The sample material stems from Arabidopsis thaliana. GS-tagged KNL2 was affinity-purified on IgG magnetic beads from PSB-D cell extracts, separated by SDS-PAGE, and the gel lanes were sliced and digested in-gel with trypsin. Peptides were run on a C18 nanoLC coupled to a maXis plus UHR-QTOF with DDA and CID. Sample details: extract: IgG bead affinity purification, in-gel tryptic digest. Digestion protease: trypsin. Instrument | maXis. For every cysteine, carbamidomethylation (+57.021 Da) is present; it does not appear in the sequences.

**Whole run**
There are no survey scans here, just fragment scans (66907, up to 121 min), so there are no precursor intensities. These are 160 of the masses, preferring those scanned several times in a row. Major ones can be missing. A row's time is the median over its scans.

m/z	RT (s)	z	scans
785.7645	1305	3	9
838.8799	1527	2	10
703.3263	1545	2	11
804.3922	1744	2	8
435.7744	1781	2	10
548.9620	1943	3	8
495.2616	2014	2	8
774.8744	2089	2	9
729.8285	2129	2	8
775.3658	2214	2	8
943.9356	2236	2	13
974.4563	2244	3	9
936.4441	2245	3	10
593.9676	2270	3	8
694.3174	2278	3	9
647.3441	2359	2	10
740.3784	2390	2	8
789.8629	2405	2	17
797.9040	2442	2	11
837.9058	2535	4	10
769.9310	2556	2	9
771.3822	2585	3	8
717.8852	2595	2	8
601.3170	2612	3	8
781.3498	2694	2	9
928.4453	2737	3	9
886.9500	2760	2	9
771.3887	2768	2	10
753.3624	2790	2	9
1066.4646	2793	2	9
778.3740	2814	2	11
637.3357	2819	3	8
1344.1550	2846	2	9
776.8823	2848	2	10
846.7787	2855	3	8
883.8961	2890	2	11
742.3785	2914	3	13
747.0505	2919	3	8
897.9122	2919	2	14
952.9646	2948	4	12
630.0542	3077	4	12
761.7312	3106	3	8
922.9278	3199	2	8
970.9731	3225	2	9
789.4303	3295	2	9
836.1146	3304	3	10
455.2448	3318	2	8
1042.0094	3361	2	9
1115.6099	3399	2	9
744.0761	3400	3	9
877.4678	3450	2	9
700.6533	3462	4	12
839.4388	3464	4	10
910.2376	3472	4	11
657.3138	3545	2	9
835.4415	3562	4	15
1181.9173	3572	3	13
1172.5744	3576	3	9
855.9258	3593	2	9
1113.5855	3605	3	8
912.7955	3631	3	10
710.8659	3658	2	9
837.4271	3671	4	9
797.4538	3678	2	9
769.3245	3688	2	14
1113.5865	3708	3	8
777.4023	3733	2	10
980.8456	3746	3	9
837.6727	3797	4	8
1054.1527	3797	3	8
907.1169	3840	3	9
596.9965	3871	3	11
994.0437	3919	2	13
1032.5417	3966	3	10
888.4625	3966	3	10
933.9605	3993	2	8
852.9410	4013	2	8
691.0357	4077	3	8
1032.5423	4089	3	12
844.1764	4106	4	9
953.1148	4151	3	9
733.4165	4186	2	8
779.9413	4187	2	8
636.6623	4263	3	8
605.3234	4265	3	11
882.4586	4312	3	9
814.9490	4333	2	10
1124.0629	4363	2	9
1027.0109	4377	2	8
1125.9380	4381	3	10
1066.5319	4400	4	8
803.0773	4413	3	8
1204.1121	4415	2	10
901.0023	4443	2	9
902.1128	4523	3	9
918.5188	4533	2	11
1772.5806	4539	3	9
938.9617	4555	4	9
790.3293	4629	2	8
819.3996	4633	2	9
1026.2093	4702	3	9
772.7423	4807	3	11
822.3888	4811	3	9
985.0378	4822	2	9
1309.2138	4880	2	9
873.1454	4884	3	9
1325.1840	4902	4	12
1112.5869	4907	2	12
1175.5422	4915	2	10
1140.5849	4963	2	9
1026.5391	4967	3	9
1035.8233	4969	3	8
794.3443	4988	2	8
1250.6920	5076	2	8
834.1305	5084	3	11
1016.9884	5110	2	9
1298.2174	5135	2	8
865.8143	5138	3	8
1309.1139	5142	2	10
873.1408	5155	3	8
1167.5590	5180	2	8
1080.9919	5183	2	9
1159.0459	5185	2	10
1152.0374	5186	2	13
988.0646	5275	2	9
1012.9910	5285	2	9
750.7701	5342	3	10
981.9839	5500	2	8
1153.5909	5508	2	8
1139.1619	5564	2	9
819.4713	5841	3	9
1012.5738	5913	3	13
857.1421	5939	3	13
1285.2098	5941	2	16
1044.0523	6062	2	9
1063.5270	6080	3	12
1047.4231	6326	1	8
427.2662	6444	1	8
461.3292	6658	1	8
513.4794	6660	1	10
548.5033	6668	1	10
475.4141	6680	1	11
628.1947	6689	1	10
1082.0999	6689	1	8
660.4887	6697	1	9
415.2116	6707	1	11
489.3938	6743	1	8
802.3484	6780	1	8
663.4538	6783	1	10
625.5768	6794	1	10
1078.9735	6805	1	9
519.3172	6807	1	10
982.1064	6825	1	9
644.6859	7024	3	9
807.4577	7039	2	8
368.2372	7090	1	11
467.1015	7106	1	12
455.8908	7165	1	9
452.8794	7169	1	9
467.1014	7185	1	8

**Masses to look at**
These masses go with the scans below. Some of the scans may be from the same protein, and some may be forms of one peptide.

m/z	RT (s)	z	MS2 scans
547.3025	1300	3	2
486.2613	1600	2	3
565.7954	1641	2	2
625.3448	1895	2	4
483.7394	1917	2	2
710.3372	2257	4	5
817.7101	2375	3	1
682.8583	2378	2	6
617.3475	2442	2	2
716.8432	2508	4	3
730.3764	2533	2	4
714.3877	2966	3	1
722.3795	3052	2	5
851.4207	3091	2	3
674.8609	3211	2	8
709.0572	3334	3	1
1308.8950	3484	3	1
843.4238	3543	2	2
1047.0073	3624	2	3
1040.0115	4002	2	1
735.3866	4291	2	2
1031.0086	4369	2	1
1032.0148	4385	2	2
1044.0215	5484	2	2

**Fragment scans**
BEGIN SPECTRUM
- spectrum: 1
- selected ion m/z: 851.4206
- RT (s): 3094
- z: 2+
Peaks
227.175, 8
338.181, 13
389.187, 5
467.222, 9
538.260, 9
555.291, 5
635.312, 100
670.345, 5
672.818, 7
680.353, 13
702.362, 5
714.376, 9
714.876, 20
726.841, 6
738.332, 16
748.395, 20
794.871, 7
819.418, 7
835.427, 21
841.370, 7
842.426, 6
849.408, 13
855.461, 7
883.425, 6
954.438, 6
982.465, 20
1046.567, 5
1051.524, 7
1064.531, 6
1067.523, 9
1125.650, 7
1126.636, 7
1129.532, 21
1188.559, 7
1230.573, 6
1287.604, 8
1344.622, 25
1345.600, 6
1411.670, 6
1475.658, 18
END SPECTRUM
Candidate: ILMGGTFM(ox)SLPAEYR
Certainty: 99%
Other candidates: -
Assigned peaks: b2 = 227.175, y2 = 338.181, y3 = 467.222, y4 = 538.260, b6-H2O = 555.291, y5 = 635.312, y12(2+) = 672.818, b7-H2O = 702.362, y13(2+) = 738.332, y6 = 748.395, y14(2+) = 794.871, precursor-CH4SO(2+) = 819.418, y7 = 835.427, b9 = 954.438, y8 = 982.465, b10 = 1067.523, y9 = 1129.532, y10 = 1230.573, y11 = 1287.604, y12 = 1344.622, y13-CH4SO = 1411.670, y13 = 1475.658

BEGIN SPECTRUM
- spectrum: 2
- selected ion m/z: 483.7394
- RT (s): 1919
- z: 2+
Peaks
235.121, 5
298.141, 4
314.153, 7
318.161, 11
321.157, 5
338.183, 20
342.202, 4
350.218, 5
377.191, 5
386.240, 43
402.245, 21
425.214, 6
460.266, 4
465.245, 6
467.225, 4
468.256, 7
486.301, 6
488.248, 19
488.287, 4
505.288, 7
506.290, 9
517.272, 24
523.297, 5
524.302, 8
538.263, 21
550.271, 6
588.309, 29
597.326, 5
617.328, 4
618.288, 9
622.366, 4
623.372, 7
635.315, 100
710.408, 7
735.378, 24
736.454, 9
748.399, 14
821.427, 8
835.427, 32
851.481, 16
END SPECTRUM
Compared with scan 1, the neutral mass is about 735.36 Da lighter. Recurring here: scan 1's y2, y3, y4, y5, y6 and y7.
Candidate: MSLPAEYR
Certainty: 99%
Other candidates: -
Assigned peaks: int(PAE) = 298.141, b3-H2O = 314.153, y5(2+) = 318.161, y2-NH3 = 321.157, y2 = 338.183, y3 = 467.225, y4 = 538.263, y5-NH3 = 618.288, y5 = 635.315, y6 = 748.399, y7 = 835.427

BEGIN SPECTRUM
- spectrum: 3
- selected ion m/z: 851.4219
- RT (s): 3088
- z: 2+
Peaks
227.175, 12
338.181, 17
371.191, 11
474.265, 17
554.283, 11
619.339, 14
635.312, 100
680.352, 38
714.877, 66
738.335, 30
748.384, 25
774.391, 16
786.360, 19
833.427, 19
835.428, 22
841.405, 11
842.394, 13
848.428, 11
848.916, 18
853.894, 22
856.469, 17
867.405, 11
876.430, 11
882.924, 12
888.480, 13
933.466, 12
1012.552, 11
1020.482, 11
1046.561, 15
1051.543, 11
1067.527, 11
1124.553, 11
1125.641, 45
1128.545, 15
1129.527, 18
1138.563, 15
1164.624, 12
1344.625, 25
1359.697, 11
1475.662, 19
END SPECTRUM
Same precursor as scan 1 and at about the same time. Recurring here: scan 1's b10, y2, y5, y7, y9, y12, y13 and y13(2+).
Candidate: ILMGGTFM(ox)SLPAEYR
Certainty: 85%
Other candidates: -
Assigned peaks: b2 = 227.175, y2 = 338.181, y5 = 635.312, y13(2+) = 738.335, y14-NH3(2+) = 786.360, y7 = 835.428, b8 = 867.405, b10 = 1067.527, y9 = 1129.527, y12 = 1344.625, y13 = 1475.662

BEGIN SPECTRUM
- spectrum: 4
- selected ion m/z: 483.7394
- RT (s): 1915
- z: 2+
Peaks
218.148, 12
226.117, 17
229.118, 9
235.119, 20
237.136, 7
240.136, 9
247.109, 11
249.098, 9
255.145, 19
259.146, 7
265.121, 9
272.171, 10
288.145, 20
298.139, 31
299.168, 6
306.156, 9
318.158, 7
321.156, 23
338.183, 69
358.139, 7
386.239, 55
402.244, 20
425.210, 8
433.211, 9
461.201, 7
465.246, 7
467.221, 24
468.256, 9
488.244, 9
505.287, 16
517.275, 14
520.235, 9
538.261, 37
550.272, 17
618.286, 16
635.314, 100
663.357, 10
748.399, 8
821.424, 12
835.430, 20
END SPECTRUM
Same precursor as scan 2 and at about the same time. Shared peaks include scan 2's y2, y3, y4, y5, y5(2+), y6 and y7.
Candidate: MSLPAEYR
Certainty: 99%
Other candidates: -
Assigned peaks: int(PAE) = 298.139, y5(2+) = 318.158, y2-NH3 = 321.156, y2 = 338.183, int(PAEY) = 461.201, y3 = 467.221, y4 = 538.261, y5-NH3 = 618.286, y5 = 635.314, y6 = 748.399, y7 = 835.430

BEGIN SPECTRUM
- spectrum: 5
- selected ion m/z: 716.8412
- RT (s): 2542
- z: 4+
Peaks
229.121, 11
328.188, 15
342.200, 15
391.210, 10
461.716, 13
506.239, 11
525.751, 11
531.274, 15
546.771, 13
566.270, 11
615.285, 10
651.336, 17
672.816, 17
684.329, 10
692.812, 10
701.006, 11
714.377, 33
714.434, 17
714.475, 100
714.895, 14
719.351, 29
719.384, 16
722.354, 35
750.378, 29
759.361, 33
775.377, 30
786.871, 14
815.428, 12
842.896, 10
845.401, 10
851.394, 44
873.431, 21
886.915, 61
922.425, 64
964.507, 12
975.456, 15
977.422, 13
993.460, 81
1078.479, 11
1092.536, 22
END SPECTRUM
Candidate: (+26)-NLHDALSGHTSANVEEAVAYSEHSATK
Certainty: 35%
Other candidates: -
Assigned peaks: b3 = 391.210, y8(2+) = 461.716, b4 = 506.239, y10(2+) = 546.771, b13(2+) = 672.816, b14(2+) = 722.354, y7 = 759.361, b15(2+) = 786.871, b16(2+) = 851.394, b17(2+) = 886.915, y8 = 922.425, y9-H2O = 975.456, y9 = 993.460, y10 = 1092.536

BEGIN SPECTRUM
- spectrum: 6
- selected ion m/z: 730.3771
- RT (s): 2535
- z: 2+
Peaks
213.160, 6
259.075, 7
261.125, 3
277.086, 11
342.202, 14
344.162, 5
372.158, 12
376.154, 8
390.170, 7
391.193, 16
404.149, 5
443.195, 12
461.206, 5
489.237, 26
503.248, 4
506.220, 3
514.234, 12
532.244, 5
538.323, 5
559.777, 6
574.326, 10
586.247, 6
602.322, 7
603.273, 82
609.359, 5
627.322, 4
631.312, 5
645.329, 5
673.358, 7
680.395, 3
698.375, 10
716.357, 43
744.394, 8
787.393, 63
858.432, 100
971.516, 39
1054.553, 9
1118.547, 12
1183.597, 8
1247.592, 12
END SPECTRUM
Candidate: LVEM(ox)IAALPDSER
Certainty: 99%
Other candidates: -
Assigned peaks: b2 = 213.160, int(EM(ox)-H2O) = 259.075, int(M(ox)I) = 261.125, int(EM(ox)) = 277.086, b3 = 342.202, int(EM(ox)I-H2O) = 372.158, int(VEM(ox)) = 376.154, int(EM(ox)I) = 390.170, y3 = 391.193, int(EM(ox)IA) = 461.206, b4 = 489.237, y4 = 506.220, b5-CH4SO = 538.323, y10(2+) = 559.777, a5 = 574.326, y5-NH3 = 586.247, b5 = 602.322, y5 = 603.273, b6-CH4SO = 609.359, b6 = 673.358, b7-CH4SO = 680.395, precursor-CH4SO(2+) = 698.375, y6 = 716.357, b7 = 744.394, y7 = 787.393, y8 = 858.432, y9 = 971.516, y10-CH4SO = 1054.553, y10 = 1118.547, y11-CH4SO = 1183.597, y11 = 1247.592

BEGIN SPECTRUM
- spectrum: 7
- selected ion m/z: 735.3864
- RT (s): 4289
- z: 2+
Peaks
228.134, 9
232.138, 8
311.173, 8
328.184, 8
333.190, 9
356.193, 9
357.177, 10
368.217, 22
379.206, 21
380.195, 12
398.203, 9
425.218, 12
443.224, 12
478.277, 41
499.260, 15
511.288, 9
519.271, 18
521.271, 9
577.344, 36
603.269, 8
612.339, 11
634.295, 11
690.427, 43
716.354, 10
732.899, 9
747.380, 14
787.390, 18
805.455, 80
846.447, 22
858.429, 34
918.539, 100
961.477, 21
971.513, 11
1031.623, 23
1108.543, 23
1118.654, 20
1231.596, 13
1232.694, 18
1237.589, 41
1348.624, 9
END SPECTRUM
Relative to scan 6, this peptide measures about 10.02 Da heavier. Recurring here: scan 6's y5, y6, y7, y8 and y9. Shifted by that mass: scan 6's b4 to 499.260, b5 to 612.339.
Candidate: (+26)-LVEMIAALPDSER
Certainty: 85%
Other candidates: -
Assigned peaks: b3 = 368.217, b4 = 499.260, y5 = 603.269, b5 = 612.339, y6 = 716.354, y7 = 787.390, y8 = 858.429, y9 = 971.513, y11 = 1231.596

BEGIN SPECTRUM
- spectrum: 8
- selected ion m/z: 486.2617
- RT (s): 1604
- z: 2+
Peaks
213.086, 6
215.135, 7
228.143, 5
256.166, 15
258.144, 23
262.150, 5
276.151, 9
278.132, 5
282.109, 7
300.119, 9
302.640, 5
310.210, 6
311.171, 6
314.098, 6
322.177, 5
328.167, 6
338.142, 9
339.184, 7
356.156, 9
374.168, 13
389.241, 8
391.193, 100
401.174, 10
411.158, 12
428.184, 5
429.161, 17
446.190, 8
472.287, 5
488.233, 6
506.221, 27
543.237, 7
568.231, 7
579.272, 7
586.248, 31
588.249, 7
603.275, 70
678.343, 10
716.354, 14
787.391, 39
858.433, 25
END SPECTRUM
Compared with scan 6, this peptide measures about 488.23 Da lighter. The peaks in common include scan 6's y3, y4, y5, y6, y7 and y8. Moved by the same mass: scan 6's b7 to 256.166 (b3 here).
Candidate: IAALPDSER
Certainty: 99%
Other candidates: -
Assigned peaks: int(PD) = 213.086, b3 = 256.166, int(PDS-H2O) = 282.109, int(PDS) = 300.119, y3-NH3 = 374.168, y3 = 391.193, int(PDSE) = 429.161, y4 = 506.221, y5-NH3 = 586.248, y5 = 603.275, y6 = 716.354, y7 = 787.391, y8 = 858.433

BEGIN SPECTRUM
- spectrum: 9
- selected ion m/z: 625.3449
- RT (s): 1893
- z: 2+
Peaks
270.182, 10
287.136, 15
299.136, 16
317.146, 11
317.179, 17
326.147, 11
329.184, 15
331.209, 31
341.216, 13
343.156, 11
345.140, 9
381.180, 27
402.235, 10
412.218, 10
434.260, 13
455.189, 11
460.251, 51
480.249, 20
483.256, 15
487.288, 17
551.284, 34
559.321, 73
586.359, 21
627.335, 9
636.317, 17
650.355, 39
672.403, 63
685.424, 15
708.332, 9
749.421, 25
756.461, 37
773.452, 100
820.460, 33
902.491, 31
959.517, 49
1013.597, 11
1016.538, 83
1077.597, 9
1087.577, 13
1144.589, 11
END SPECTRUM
Candidate: TASGIAVVAVM(ox)SK
Certainty: 99%
Other candidates: -
Assigned peaks: int(AVV) = 270.182, b4-H2O = 299.136, b4 = 317.146, y3-CH4SO = 317.179, int(ASGI) = 329.184, int(GIAV) = 341.216, y3 = 381.180, b5-H2O = 412.218, y4 = 480.249, b6-H2O = 483.256, y5-CH4SO = 487.288, y5 = 551.284, y6-CH4SO = 586.359, y6 = 650.355, y7-CH4SO = 685.424, y7 = 749.421, y8-CH4SO = 756.461, y8 = 820.460, y11-CH4SO = 1013.597, b11 = 1016.538, y11 = 1077.597

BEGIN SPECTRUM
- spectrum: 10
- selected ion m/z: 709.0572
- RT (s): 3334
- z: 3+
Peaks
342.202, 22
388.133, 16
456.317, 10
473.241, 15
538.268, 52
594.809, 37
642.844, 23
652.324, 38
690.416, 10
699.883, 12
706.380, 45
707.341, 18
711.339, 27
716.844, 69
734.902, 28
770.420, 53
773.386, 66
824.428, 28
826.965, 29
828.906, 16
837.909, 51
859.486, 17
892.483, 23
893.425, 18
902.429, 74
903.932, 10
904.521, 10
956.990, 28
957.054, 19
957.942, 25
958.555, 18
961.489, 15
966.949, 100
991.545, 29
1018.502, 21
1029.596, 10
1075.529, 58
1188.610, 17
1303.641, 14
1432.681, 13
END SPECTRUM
Candidate: LVEMIAALPDSERETLLPK
Certainty: 90%
Other candidates: -
Assigned peaks: b3 = 342.202, b4 = 473.241, y11(2+) = 642.844, y13(2+) = 734.902, y14(2+) = 770.420, y15(2+) = 826.965, y16(2+) = 892.483

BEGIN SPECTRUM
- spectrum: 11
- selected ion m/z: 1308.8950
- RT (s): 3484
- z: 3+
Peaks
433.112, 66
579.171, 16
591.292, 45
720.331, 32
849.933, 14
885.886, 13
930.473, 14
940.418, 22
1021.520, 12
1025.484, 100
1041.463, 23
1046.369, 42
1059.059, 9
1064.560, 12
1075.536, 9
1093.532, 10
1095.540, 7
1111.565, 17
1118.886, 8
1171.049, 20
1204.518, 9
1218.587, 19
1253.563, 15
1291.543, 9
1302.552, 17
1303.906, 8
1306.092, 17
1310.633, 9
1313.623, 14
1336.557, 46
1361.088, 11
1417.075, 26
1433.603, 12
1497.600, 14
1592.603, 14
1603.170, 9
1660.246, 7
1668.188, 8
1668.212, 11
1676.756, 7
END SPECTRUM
Candidate: IATTGNICVYCPGGPDSDFEYSTQSYTGYEPTSMR
Certainty: 90%
Other candidates: -
Assigned peaks: y5 = 591.292, y6 = 720.331, y15(2+) = 885.886, b9 = 930.473, y8 = 940.418, y9 = 1041.463, b10 = 1093.532, y10 = 1204.518, b11 = 1253.563, y24(2+) = 1336.557, b16 = 1676.756

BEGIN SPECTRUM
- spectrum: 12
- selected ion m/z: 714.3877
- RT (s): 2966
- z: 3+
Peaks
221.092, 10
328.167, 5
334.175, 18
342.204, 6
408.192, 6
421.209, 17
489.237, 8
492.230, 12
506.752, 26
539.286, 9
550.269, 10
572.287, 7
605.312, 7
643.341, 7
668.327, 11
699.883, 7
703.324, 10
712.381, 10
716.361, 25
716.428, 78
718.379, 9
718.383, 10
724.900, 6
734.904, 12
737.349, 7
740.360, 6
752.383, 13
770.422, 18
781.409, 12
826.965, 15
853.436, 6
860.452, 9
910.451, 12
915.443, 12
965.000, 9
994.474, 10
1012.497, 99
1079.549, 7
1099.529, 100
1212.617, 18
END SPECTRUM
Relative to scan 10, the neutral mass is about 15.99 Da heavier. Recurring here: scan 10's b3, y13(2+), y14(2+) and y15(2+). Shifted by that mass: that scan's b4 to 489.237.
Candidate: LVEM(ox)IAALPDSERETLLPK
Certainty: 90%
Other candidates: -
Assigned peaks: b3 = 342.204, b4 = 489.237, y13(2+) = 734.904, y14(2+) = 770.422, y15(2+) = 826.965, y17(2+) = 965.000

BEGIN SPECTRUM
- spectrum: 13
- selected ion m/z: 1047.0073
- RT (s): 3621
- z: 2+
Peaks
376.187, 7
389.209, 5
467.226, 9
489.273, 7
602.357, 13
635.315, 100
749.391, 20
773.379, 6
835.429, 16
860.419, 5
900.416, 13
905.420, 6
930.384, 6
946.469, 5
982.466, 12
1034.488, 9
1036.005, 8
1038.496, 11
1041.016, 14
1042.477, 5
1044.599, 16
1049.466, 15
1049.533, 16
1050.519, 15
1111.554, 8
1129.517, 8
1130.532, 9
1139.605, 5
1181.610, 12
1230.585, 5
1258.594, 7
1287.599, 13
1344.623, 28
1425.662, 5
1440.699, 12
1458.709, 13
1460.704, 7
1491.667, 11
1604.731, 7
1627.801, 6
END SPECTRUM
Relative to scan 3, this peptide measures about 391.17 Da heavier. The peaks in common include that scan's y5, y7, y9 and y12. Shifted by that mass: scan 3's b8 to 1258.594 (b11 here), b10 to 1458.709 (b13 here).
Candidate: VEFILM(ox)GGTFM(ox)SLPAEYR
Certainty: 99%
Other candidates: -
Assigned peaks: b3 = 376.187, y3 = 467.226, b4 = 489.273, b5 = 602.357, y5 = 635.315, b6 = 749.391, y7 = 835.429, b9-H2O = 946.469, y8 = 982.466, precursor-NH3(2+) = 1038.496, b10 = 1111.554, y9 = 1129.517, y10 = 1230.585, b11 = 1258.594, y11 = 1287.599, y12 = 1344.623, b13-H2O = 1440.699, b13 = 1458.709, y13 = 1491.667, y14 = 1604.731

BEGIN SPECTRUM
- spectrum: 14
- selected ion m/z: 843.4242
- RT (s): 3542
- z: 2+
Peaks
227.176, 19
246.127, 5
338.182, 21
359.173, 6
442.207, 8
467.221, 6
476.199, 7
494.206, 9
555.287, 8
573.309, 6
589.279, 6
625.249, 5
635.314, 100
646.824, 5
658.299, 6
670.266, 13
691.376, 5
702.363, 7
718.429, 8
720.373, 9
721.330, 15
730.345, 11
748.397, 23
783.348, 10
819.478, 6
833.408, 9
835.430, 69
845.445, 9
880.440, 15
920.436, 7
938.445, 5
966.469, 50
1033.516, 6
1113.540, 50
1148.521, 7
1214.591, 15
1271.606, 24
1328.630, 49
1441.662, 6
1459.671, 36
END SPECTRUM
Compared with scan 1, this peptide measures about 15.99 Da lighter. Shared peaks include scan 1's b2, y2, y3, y5, y6 and y7. Shifted by that mass: scan 1's b9 to 938.445, y8 to 966.469, y9 to 1113.540, y10 to 1214.591, y11 to 1271.606.
Candidate: ILMGGTFMSLPAEYR
Certainty: 99%
Other candidates: -
Assigned peaks: b2 = 227.176, y2 = 338.182, int(LMGG) = 359.173, y3 = 467.221, b6 = 573.309, y5 = 635.314, b7-H2O = 702.363, b7 = 720.373, y13-H2O(2+) = 721.330, y13(2+) = 730.345, y6 = 748.397, b8-H2O = 833.408, y7 = 835.430, b9-H2O = 920.436, b9 = 938.445, y8 = 966.469, b10-H2O = 1033.516, y9 = 1113.540, y10 = 1214.591, y11 = 1271.606, y12 = 1328.630, y13-H2O = 1441.662, y13 = 1459.671

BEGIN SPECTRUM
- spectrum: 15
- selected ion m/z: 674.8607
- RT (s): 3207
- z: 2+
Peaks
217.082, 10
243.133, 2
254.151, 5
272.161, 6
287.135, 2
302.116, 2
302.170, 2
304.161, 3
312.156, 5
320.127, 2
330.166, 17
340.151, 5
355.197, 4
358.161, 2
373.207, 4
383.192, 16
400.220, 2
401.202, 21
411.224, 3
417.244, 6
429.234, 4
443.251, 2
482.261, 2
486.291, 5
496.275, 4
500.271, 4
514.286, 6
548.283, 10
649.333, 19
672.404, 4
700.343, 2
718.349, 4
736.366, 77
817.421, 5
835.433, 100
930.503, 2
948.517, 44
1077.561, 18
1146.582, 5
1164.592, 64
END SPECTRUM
Candidate: AISEIVSTMIER
Certainty: 99%
Other candidates: -
Assigned peaks: int(SE) = 217.082, int(EI) = 243.133, b3-H2O = 254.151, b3 = 272.161, y2-NH3 = 287.135, int(STM-H2O) = 302.116, y2 = 304.161, int(ISE-H2O) = 312.156, int(STM) = 320.127, int(ISE) = 330.166, a4 = 373.207, b4-H2O = 383.192, y3-NH3 = 400.220, b4 = 401.202, y3 = 417.244, int(SEIV) = 429.234, int(ISEI) = 443.251, a5 = 486.291, b5-H2O = 496.275, b5 = 514.286, y4 = 548.283, y5 = 649.333, y6-H2O = 718.349, y6 = 736.366, y7-H2O = 817.421, y7 = 835.433, y8-H2O = 930.503, y8 = 948.517, y9 = 1077.561, y10-H2O = 1146.582, y10 = 1164.592

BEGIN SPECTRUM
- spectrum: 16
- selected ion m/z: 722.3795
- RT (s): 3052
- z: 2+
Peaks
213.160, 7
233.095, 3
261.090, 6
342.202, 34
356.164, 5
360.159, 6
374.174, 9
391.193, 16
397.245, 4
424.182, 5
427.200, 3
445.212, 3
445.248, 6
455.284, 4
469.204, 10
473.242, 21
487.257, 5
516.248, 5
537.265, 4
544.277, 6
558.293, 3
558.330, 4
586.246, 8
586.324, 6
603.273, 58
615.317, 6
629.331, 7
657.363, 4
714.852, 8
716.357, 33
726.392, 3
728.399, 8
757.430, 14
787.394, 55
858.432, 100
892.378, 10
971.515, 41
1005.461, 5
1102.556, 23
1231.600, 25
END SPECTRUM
Relative to scan 6, this peptide measures about 16.00 Da lighter. Recurring here: scan 6's b2, b3, y3, y5, y6, y7, y8 and y9. Shifted by that mass: scan 6's b4 to 473.242, b5 to 586.324, b6 to 657.363, b7 to 728.399, y10 to 1102.556.
Candidate: LVEMIAALPDSER
Certainty: 99%
Other candidates: -
Assigned peaks: b2 = 213.160, int(EM-CO) = 233.095, int(EM) = 261.090, b3 = 342.202, int(EMI-H2O) = 356.164, int(VEM) = 360.159, int(EMI) = 374.174, y3 = 391.193, int(EMIA) = 445.212, a4 = 445.248, b4 = 473.242, a5 = 558.330, y5-NH3 = 586.246, b5 = 586.324, y5 = 603.273, b6 = 657.363, y6 = 716.357, b7 = 728.399, y7 = 787.394, y8 = 858.432, y9 = 971.515, y10 = 1102.556, y11 = 1231.600

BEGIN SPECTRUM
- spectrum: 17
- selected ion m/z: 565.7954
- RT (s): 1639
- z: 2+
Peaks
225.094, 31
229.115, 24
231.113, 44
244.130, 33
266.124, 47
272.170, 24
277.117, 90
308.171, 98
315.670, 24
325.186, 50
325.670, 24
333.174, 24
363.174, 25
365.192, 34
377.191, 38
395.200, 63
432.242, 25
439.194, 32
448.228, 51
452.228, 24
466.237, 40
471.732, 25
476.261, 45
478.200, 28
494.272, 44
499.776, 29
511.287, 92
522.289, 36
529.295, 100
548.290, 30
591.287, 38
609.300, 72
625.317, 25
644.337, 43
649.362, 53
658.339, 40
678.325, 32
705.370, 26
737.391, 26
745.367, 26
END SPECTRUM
Candidate: LGHSVDKVEF
Certainty: 98%
Other candidates: -
Assigned peaks: y2-H2O = 277.117, b3 = 308.171, b4-H2O = 377.191, b4 = 395.200, int(HSVD) = 439.194, y8-H2O(2+) = 471.732, b5-H2O = 476.261, b5 = 494.272, y4 = 522.289, b6-H2O = 591.287, b6 = 609.300, b7 = 737.391

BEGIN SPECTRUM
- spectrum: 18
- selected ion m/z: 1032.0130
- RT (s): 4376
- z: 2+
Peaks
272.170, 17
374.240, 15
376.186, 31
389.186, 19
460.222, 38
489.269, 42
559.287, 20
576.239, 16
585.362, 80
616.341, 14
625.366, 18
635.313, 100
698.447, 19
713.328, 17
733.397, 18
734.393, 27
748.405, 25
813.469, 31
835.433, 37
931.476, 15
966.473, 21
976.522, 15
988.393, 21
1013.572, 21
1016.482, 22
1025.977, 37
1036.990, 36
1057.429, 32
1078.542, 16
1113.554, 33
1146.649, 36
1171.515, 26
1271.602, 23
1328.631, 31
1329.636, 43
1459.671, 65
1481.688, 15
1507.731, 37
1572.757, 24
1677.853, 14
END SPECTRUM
Candidate: VEFILMGGTFMSLPAEYR via the M+2 peak
Certainty: 99%
Other candidates: -
Assigned peaks: b3 = 376.186, b4 = 489.269, y5 = 635.313, b6 = 733.397, b6 iso1 = 734.393, y6 = 748.405, y7 = 835.433, y8 = 966.473, y9 = 1113.554, y11 = 1271.602, y12 = 1328.631, y12 iso1 = 1329.636, y13 = 1459.671, y14 = 1572.757

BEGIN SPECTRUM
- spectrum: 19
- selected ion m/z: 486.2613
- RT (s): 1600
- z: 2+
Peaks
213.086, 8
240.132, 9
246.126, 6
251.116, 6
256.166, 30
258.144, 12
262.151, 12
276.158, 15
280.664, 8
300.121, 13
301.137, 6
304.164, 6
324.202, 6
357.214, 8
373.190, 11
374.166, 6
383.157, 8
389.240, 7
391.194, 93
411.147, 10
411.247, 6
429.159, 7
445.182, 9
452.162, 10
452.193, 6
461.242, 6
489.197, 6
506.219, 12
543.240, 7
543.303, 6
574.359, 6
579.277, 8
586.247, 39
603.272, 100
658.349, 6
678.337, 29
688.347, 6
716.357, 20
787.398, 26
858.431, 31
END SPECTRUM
The same precursor as scan 8 and at about the same time. Recurring here: scan 8's b3, y3, y4, y5, y6, y7 and y8.
Candidate: IAALPDSER
Certainty: 99%
Other candidates: -
Assigned peaks: int(PD) = 213.086, b3 = 256.166, int(PDS) = 300.121, y2 = 304.164, y3-H2O = 373.190, y3-NH3 = 374.166, y3 = 391.194, int(PDSE) = 429.159, y4-NH3 = 489.197, y4 = 506.219, y5-NH3 = 586.247, y5 = 603.272, y6 = 716.357, y7 = 787.398, y8 = 858.431

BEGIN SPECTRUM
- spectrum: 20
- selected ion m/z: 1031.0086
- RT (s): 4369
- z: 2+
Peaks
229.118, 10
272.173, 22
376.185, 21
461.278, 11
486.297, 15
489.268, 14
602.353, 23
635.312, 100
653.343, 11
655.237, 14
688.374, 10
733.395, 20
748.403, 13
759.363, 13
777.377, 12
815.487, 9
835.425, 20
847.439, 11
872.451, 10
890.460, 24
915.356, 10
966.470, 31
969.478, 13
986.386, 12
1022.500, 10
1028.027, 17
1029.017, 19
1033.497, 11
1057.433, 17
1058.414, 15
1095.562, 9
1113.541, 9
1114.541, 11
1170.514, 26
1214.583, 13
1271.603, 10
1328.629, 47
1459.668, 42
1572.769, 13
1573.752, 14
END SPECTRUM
Compared with scan 13, the neutral mass is about 32.00 Da lighter. Shared peaks include that scan's b3, b4, b5, y5 and y7. Shifted by that mass: scan 13's y13 to 1459.668.
Candidate: VEFILMGGTFMSLPAEYR
Certainty: 99%
Other candidates: -
Assigned peaks: b2 = 229.118, b3 = 376.185, a4 = 461.278, b4 = 489.268, b5 = 602.353, y5 = 635.312, b6 = 733.395, y6 = 748.403, y7 = 835.425, b8 = 847.439, y8 = 966.470, precursor-NH3(2+) = 1022.500, b10 = 1095.562, y9 = 1113.541, y9 iso1 = 1114.541, y10 = 1214.583, y11 = 1271.603, y12 = 1328.629, y13 = 1459.668, y14 = 1572.769

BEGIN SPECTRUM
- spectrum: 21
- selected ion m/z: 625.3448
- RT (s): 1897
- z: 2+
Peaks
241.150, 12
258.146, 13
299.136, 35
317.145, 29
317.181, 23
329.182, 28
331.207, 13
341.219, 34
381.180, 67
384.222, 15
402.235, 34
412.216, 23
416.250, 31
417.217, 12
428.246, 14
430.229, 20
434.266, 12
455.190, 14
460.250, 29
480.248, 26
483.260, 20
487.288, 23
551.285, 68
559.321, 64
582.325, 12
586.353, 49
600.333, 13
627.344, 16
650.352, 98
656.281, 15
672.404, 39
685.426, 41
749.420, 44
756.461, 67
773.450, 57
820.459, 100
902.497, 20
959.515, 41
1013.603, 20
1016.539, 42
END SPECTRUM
Same precursor as scan 9 and at about the same time. Recurring here: that scan's b4, b11, y3, y4, y5, y6, y7 and y8.
Candidate: TASGIAVVAVM(ox)SK
Certainty: 99%
Other candidates: -
Assigned peaks: int(SGI) = 258.146, b4-H2O = 299.136, b4 = 317.145, y3-CH4SO = 317.181, int(ASGI) = 329.182, int(GIAV) = 341.219, y3 = 381.180, a5 = 402.235, b5-H2O = 412.216, y4-CH4SO = 416.250, int(VAVM(ox)) = 417.217, b5 = 430.229, y4 = 480.248, b6-H2O = 483.260, y5-CH4SO = 487.288, y5 = 551.285, b7-H2O = 582.325, y6-CH4SO = 586.353, b7 = 600.333, y6 = 650.352, y7-CH4SO = 685.426, y7 = 749.420, y8-CH4SO = 756.461, y8 = 820.459, y11-CH4SO = 1013.603, b11 = 1016.539

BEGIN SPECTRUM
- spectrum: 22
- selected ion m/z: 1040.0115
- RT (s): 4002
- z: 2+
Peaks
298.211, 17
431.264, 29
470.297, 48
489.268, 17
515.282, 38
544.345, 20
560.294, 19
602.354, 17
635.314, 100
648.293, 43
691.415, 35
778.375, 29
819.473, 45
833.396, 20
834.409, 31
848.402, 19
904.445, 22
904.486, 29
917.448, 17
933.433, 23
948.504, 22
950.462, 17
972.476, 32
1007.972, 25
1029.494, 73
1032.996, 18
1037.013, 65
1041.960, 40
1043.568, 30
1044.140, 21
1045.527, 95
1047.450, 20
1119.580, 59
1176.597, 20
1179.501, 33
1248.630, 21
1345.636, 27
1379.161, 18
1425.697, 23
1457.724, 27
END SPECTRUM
Candidate: VEFILMGGTFM(ox)SLPAEYR via the M+2 peak
Certainty: 25%
Other candidates: VEFILM(ox)GGTFMSLPAEYR via the M+2 peak, probability 15%
Same sequence; the site is what is uncertain.
Assigned peaks for the first candidate: b4 = 489.268, b5 = 602.354, y5 = 635.314, b9 = 948.504

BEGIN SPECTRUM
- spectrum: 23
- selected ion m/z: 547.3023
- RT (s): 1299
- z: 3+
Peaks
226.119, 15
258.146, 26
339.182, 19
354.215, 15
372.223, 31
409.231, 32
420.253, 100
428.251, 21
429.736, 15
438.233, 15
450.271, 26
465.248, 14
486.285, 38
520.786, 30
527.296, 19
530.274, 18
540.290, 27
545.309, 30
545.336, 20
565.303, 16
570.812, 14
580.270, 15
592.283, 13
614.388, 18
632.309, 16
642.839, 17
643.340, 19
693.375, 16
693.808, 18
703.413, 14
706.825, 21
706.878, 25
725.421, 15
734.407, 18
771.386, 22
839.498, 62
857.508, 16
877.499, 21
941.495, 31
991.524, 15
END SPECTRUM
Candidate: TASGIAVVAVM(ox)SKPHR
Certainty: 90%
Other candidates: -
Assigned peaks: y3 = 409.231, y9(2+) = 520.786, y14(2+) = 734.407, y6 = 771.386, y8-CH4SO = 877.499, y8 = 941.495

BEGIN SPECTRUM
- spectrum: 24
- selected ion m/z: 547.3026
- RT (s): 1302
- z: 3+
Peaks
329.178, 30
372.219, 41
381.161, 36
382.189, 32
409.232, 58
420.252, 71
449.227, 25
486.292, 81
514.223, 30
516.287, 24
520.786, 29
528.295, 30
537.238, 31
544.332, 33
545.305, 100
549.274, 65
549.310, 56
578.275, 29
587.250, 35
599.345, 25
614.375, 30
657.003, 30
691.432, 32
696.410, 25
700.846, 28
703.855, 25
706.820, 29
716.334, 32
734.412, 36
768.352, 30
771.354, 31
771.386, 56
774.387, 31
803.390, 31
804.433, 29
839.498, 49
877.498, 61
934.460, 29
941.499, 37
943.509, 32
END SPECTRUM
Same precursor as scan 23 and at about the same time. Recurring here: that scan's y3, y6, y8, y9(2+) and y14(2+).
Candidate: TASGIAVVAVM(ox)SKPHR
Certainty: 90%
Other candidates: -
Assigned peaks: y3 = 409.232, y9(2+) = 520.786, y14(2+) = 734.412, y6 = 771.386, y8-CH4SO = 877.498, y8 = 941.499

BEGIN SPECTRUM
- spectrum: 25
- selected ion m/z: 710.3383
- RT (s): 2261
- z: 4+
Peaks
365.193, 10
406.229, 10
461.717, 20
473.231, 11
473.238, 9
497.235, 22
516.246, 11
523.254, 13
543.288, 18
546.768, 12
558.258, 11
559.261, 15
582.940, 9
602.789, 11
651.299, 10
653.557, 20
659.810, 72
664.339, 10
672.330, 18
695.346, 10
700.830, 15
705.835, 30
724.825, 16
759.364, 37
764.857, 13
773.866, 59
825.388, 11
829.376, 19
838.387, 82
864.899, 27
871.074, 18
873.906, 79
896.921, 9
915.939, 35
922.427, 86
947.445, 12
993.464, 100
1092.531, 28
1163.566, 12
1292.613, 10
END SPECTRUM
Candidate: NLHDALSGHTSANVEEAVAYSEHSATK
Certainty: 99%
Other candidates: -
Assigned peaks: b3 = 365.193, y4 = 406.229, y8(2+) = 461.717, b9(2+) = 473.231, y9(2+) = 497.235, b15(3+) = 516.246, y5 = 543.288, y10(2+) = 546.768, b16(3+) = 559.261, b17(3+) = 582.940, b12(2+) = 602.789, b13-NH3(2+) = 651.299, y25(4+) = 653.557, b13(2+) = 659.810, b6 = 664.339, y6 = 672.330, b14-NH3(2+) = 700.830, precursor-H2O(4+) = 705.835, y7 = 759.364, b15-H2O(2+) = 764.857, b15(2+) = 773.866, y24(3+) = 825.388, b16-H2O(2+) = 829.376, b16(2+) = 838.387, b17-H2O(2+) = 864.899, y25(3+) = 871.074, b17(2+) = 873.906, y17(2+) = 896.921, y8 = 922.427, y18(2+) = 947.445, y9 = 993.464, y10 = 1092.531, y11 = 1163.566, y12 = 1292.613

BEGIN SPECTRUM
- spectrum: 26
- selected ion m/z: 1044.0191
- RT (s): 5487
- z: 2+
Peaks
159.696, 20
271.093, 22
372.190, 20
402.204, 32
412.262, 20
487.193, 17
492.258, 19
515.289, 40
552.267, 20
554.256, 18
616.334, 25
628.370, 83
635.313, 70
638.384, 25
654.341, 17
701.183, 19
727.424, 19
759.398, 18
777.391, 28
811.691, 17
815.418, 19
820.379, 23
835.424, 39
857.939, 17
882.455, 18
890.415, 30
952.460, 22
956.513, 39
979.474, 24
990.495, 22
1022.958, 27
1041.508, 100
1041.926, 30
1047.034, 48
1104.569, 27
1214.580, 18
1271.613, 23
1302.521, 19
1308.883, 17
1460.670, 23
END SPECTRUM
Candidate: (+26)-VEFILMGGTFMSLPAEYR
Certainty: 40%
Other candidates: -
Assigned peaks: b3 = 402.204, b4 = 515.289, b5 = 628.370, y5 = 635.313, b6 = 759.398, y7 = 835.424, y10 = 1214.580, y11 = 1271.613

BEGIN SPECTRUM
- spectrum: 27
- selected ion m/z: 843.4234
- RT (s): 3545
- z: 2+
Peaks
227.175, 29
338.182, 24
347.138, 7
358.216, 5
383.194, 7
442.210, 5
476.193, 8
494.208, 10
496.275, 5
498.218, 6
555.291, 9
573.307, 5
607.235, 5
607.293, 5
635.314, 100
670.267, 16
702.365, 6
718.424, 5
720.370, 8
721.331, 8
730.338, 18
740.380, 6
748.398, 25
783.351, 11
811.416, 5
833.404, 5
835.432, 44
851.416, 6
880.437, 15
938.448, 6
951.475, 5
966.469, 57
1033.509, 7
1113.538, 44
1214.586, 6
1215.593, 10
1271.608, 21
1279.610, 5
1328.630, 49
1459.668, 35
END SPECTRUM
The same precursor as scan 14 and at about the same time. The peaks in common include scan 14's y7, y8, y9, y10, y11, y12, y13 and y13(2+).
Candidate: ILMGGTFMSLPAEYR
Certainty: 99%
Other candidates: -
Assigned peaks: b2 = 227.175, y2 = 338.182, int(MGGT) = 347.138, b3 = 358.216, b6-H2O = 555.291, b6 = 573.307, y5 = 635.314, b7-H2O = 702.365, b7 = 720.370, y13-H2O(2+) = 721.331, y13(2+) = 730.338, y6 = 748.398, b8-H2O = 833.404, y7 = 835.432, b8 = 851.416, b9 = 938.448, y8 = 966.469, y9 = 1113.538, y10 = 1214.586, y11 = 1271.608, y12 = 1328.630, y13 = 1459.668

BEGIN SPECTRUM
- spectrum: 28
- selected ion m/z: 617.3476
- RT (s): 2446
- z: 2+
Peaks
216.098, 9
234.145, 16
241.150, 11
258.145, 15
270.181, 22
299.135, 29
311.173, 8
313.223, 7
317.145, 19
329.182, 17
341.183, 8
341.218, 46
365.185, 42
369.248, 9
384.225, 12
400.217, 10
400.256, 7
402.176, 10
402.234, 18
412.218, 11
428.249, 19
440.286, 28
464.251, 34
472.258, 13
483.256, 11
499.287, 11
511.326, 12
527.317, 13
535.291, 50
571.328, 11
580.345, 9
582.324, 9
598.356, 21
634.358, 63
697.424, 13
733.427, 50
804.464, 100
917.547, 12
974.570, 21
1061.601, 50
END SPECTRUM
Relative to scan 21, this peptide measures about 15.99 Da lighter. Shared peaks include that scan's b4. Moved by the same mass: that scan's y3 to 365.185, y4 to 464.251, y5 to 535.291, y6 to 634.358, y7 to 733.427.
Candidate: TASGIAVVAVMSK
Certainty: 99%
Other candidates: -
Assigned peaks: int(ASG) = 216.098, y2 = 234.145, int(SGI) = 258.145, int(AVV) = 270.181, b4-H2O = 299.135, b4 = 317.145, int(ASGI) = 329.182, int(GIAV) = 341.218, y3 = 365.185, int(VVAV) = 369.248, b5-H2O = 412.218, y4 = 464.251, b6-H2O = 483.256, y5 = 535.291, b7-H2O = 582.324, y6 = 634.358, y7 = 733.427, y8 = 804.464, y9 = 917.547, y10 = 974.570, y11 = 1061.601

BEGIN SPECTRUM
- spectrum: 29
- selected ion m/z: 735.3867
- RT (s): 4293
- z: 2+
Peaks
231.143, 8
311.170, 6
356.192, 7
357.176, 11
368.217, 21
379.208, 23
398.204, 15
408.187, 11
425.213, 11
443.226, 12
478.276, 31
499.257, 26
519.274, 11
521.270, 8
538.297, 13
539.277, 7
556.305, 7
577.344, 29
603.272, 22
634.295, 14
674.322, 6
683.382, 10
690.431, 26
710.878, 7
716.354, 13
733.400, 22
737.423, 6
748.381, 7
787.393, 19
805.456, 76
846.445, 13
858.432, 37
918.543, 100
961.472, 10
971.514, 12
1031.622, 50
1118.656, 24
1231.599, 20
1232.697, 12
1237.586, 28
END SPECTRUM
Same precursor as scan 7 and at about the same time. Recurring here: scan 7's b3, b4, y5, y6, y7, y8, y9 and y11.
Candidate: (+26)-LVEMIAALPDSER
Certainty: 85%
Other candidates: -
Assigned peaks: b3 = 368.217, b4 = 499.257, y5 = 603.272, b6 = 683.382, y6 = 716.354, y7 = 787.393, y8 = 858.432, y9 = 971.514, y11 = 1231.599

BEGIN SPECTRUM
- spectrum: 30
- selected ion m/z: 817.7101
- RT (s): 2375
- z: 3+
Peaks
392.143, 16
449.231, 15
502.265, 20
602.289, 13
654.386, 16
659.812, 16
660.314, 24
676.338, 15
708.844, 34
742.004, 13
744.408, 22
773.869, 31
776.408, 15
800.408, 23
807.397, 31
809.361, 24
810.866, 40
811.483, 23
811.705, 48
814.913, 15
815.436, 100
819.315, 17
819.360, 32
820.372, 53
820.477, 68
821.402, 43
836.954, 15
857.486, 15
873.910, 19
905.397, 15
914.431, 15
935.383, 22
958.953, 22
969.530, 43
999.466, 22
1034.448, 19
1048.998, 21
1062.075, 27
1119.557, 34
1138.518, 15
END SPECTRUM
Compared with scan 25, the neutral mass is about 387.22 Da lighter. The peaks in common include scan 25's b13(2+), b15(2+) and b17(2+). Moved by the same mass, divided by the ion's charge: that scan's y12 to 905.397 (y8 here), y25(3+) to 742.004 (y21(3+) here).
Candidate: NLHDALSGHTSANVEEAVAYSEH
Certainty: 60%
Other candidates: -
Assigned peaks: b13(2+) = 659.812, b13(2+) iso1 = 660.314, y21(3+) = 742.004, b15(2+) = 773.869, precursor-H2O(3+) = 811.705, b17(2+) = 873.910, y8 = 905.397, b18-H2O(2+) = 914.431, b19(2+) = 958.953, y9 = 1034.448

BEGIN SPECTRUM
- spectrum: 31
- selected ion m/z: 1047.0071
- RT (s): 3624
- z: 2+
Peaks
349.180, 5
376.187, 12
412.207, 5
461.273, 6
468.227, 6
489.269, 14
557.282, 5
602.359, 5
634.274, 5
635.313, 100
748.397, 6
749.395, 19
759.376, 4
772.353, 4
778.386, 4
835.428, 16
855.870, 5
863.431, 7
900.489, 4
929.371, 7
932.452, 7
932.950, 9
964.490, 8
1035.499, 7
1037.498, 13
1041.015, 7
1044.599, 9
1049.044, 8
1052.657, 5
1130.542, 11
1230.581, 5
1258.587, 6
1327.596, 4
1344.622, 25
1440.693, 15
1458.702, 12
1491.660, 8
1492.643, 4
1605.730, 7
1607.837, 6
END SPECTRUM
The same precursor as scan 13 and at about the same time. The peaks in common include that scan's b6, b11, b13, y5, y7, y10, y12 and y13.
Candidate: VEFILM(ox)GGTFM(ox)SLPAEYR
Certainty: 99%
Other candidates: -
Assigned peaks: b3 = 376.187, a4 = 461.273, b4 = 489.269, b5 = 602.359, y5 = 635.313, y6 = 748.397, b6 = 749.395, y7 = 835.428, b8 = 863.431, y16(2+) = 932.950, b9 = 964.490, y10 = 1230.581, b11 = 1258.587, b12-H2O = 1327.596, y12 = 1344.622, b13-H2O = 1440.693, b13 = 1458.702, y13 = 1491.660

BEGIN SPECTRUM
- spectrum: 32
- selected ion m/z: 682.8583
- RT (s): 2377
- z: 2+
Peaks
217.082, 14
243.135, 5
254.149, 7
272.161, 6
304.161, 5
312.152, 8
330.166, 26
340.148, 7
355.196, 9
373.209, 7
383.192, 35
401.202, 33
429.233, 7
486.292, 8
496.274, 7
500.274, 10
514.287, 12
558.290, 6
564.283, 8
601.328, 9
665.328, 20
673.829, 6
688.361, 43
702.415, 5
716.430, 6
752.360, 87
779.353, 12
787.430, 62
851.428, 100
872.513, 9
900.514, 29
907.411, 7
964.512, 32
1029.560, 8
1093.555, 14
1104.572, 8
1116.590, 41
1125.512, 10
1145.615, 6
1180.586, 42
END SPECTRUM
Against scan 15, the neutral mass is about 16.00 Da heavier. The peaks in common include scan 15's b3, b4, b5 and y2. Shifted by that mass: that scan's y4 to 564.283, y5 to 665.328, y6 to 752.360, y7 to 851.428, y8 to 964.512.
Candidate: AISEIVSTM(ox)IER
Certainty: 99%
Other candidates: -
Assigned peaks: int(SE) = 217.082, int(EI) = 243.135, b3-H2O = 254.149, b3 = 272.161, y2 = 304.161, int(ISE-H2O) = 312.152, int(ISE) = 330.166, a4 = 373.209, b4-H2O = 383.192, b4 = 401.202, int(SEIV) = 429.233, a5 = 486.292, b5-H2O = 496.274, b5 = 514.287, y4 = 564.283, y5-CH4SO = 601.328, y5 = 665.328, y6-CH4SO = 688.361, y6 = 752.360, y7-CH4SO = 787.430, y7 = 851.428, y8-CH4SO = 900.514, y8 = 964.512, y9-CH4SO = 1029.560, y9 = 1093.555, y10-CH4SO = 1116.590, y10 = 1180.586

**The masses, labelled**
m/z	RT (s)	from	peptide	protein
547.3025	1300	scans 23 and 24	TASGIAVVAVM(ox)SKPHR	HAG3
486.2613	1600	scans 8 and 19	IAALPDSER	HAG3
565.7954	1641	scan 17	LGHSVDKVEF	HAG3
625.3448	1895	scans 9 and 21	TASGIAVVAVM(ox)SK	HAG3
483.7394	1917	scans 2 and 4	MSLPAEYR	HAG3
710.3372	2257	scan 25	NLHDALSGHTSANVEEAVAYSEHSATK	HAG3
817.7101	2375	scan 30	NLHDALSGHTSANVEEAVAYSEH (uncertain)	HAG3, if the peptide is right
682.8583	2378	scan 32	AISEIVSTM(ox)IER	HAG3
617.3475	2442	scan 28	TASGIAVVAVMSK	HAG3
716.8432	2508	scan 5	(+26)-NLHDALSGHTSANVEEAVAYSEHSATK (only a guess)	HAG3, if the peptide is right
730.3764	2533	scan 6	LVEM(ox)IAALPDSER	HAG3
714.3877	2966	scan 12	LVEM(ox)IAALPDSERETLLPK	HAG3
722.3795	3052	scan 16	LVEMIAALPDSER	HAG3
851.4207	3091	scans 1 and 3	ILMGGTFM(ox)SLPAEYR	HAG3
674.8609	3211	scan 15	AISEIVSTMIER	HAG3
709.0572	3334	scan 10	LVEMIAALPDSERETLLPK	HAG3
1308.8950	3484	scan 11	IATTGNICVYCPGGPDSDFEYSTQSYTGYEPTSMR	HAG3
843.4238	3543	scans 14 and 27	ILMGGTFMSLPAEYR	HAG3
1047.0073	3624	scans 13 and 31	VEFILM(ox)GGTFM(ox)SLPAEYR	HAG3
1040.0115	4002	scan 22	VEFILMGGTFM(ox)SLPAEYR via the M+2 peak (only a guess)	HAG3, if the peptide is right
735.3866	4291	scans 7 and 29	(+26)-LVEMIAALPDSER	HAG3
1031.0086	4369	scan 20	VEFILMGGTFMSLPAEYR	HAG3
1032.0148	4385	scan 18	VEFILMGGTFMSLPAEYR via the M+2 peak	HAG3
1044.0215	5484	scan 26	(+26)-VEFILMGGTFMSLPAEYR (only a guess)	HAG3, if the peptide is right

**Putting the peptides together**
- Scans 1, 2, 3, 4, 6, 7, 8, 9, 10, 11, 12, 13, 14, 15, 16, 17, 18, 19, 20, 21, 23, 24, 25, 27, 28, 29, 31 and 32: 12 peptides of Elongator complex protein 3 (HAG3, Q93ZR1). These scans cover residues 36-47, 75-93, 101-116, 120-154, 176-200 and 206-232 of its 565 residues. Scans 5, 22, 26 and 30 may belong here too.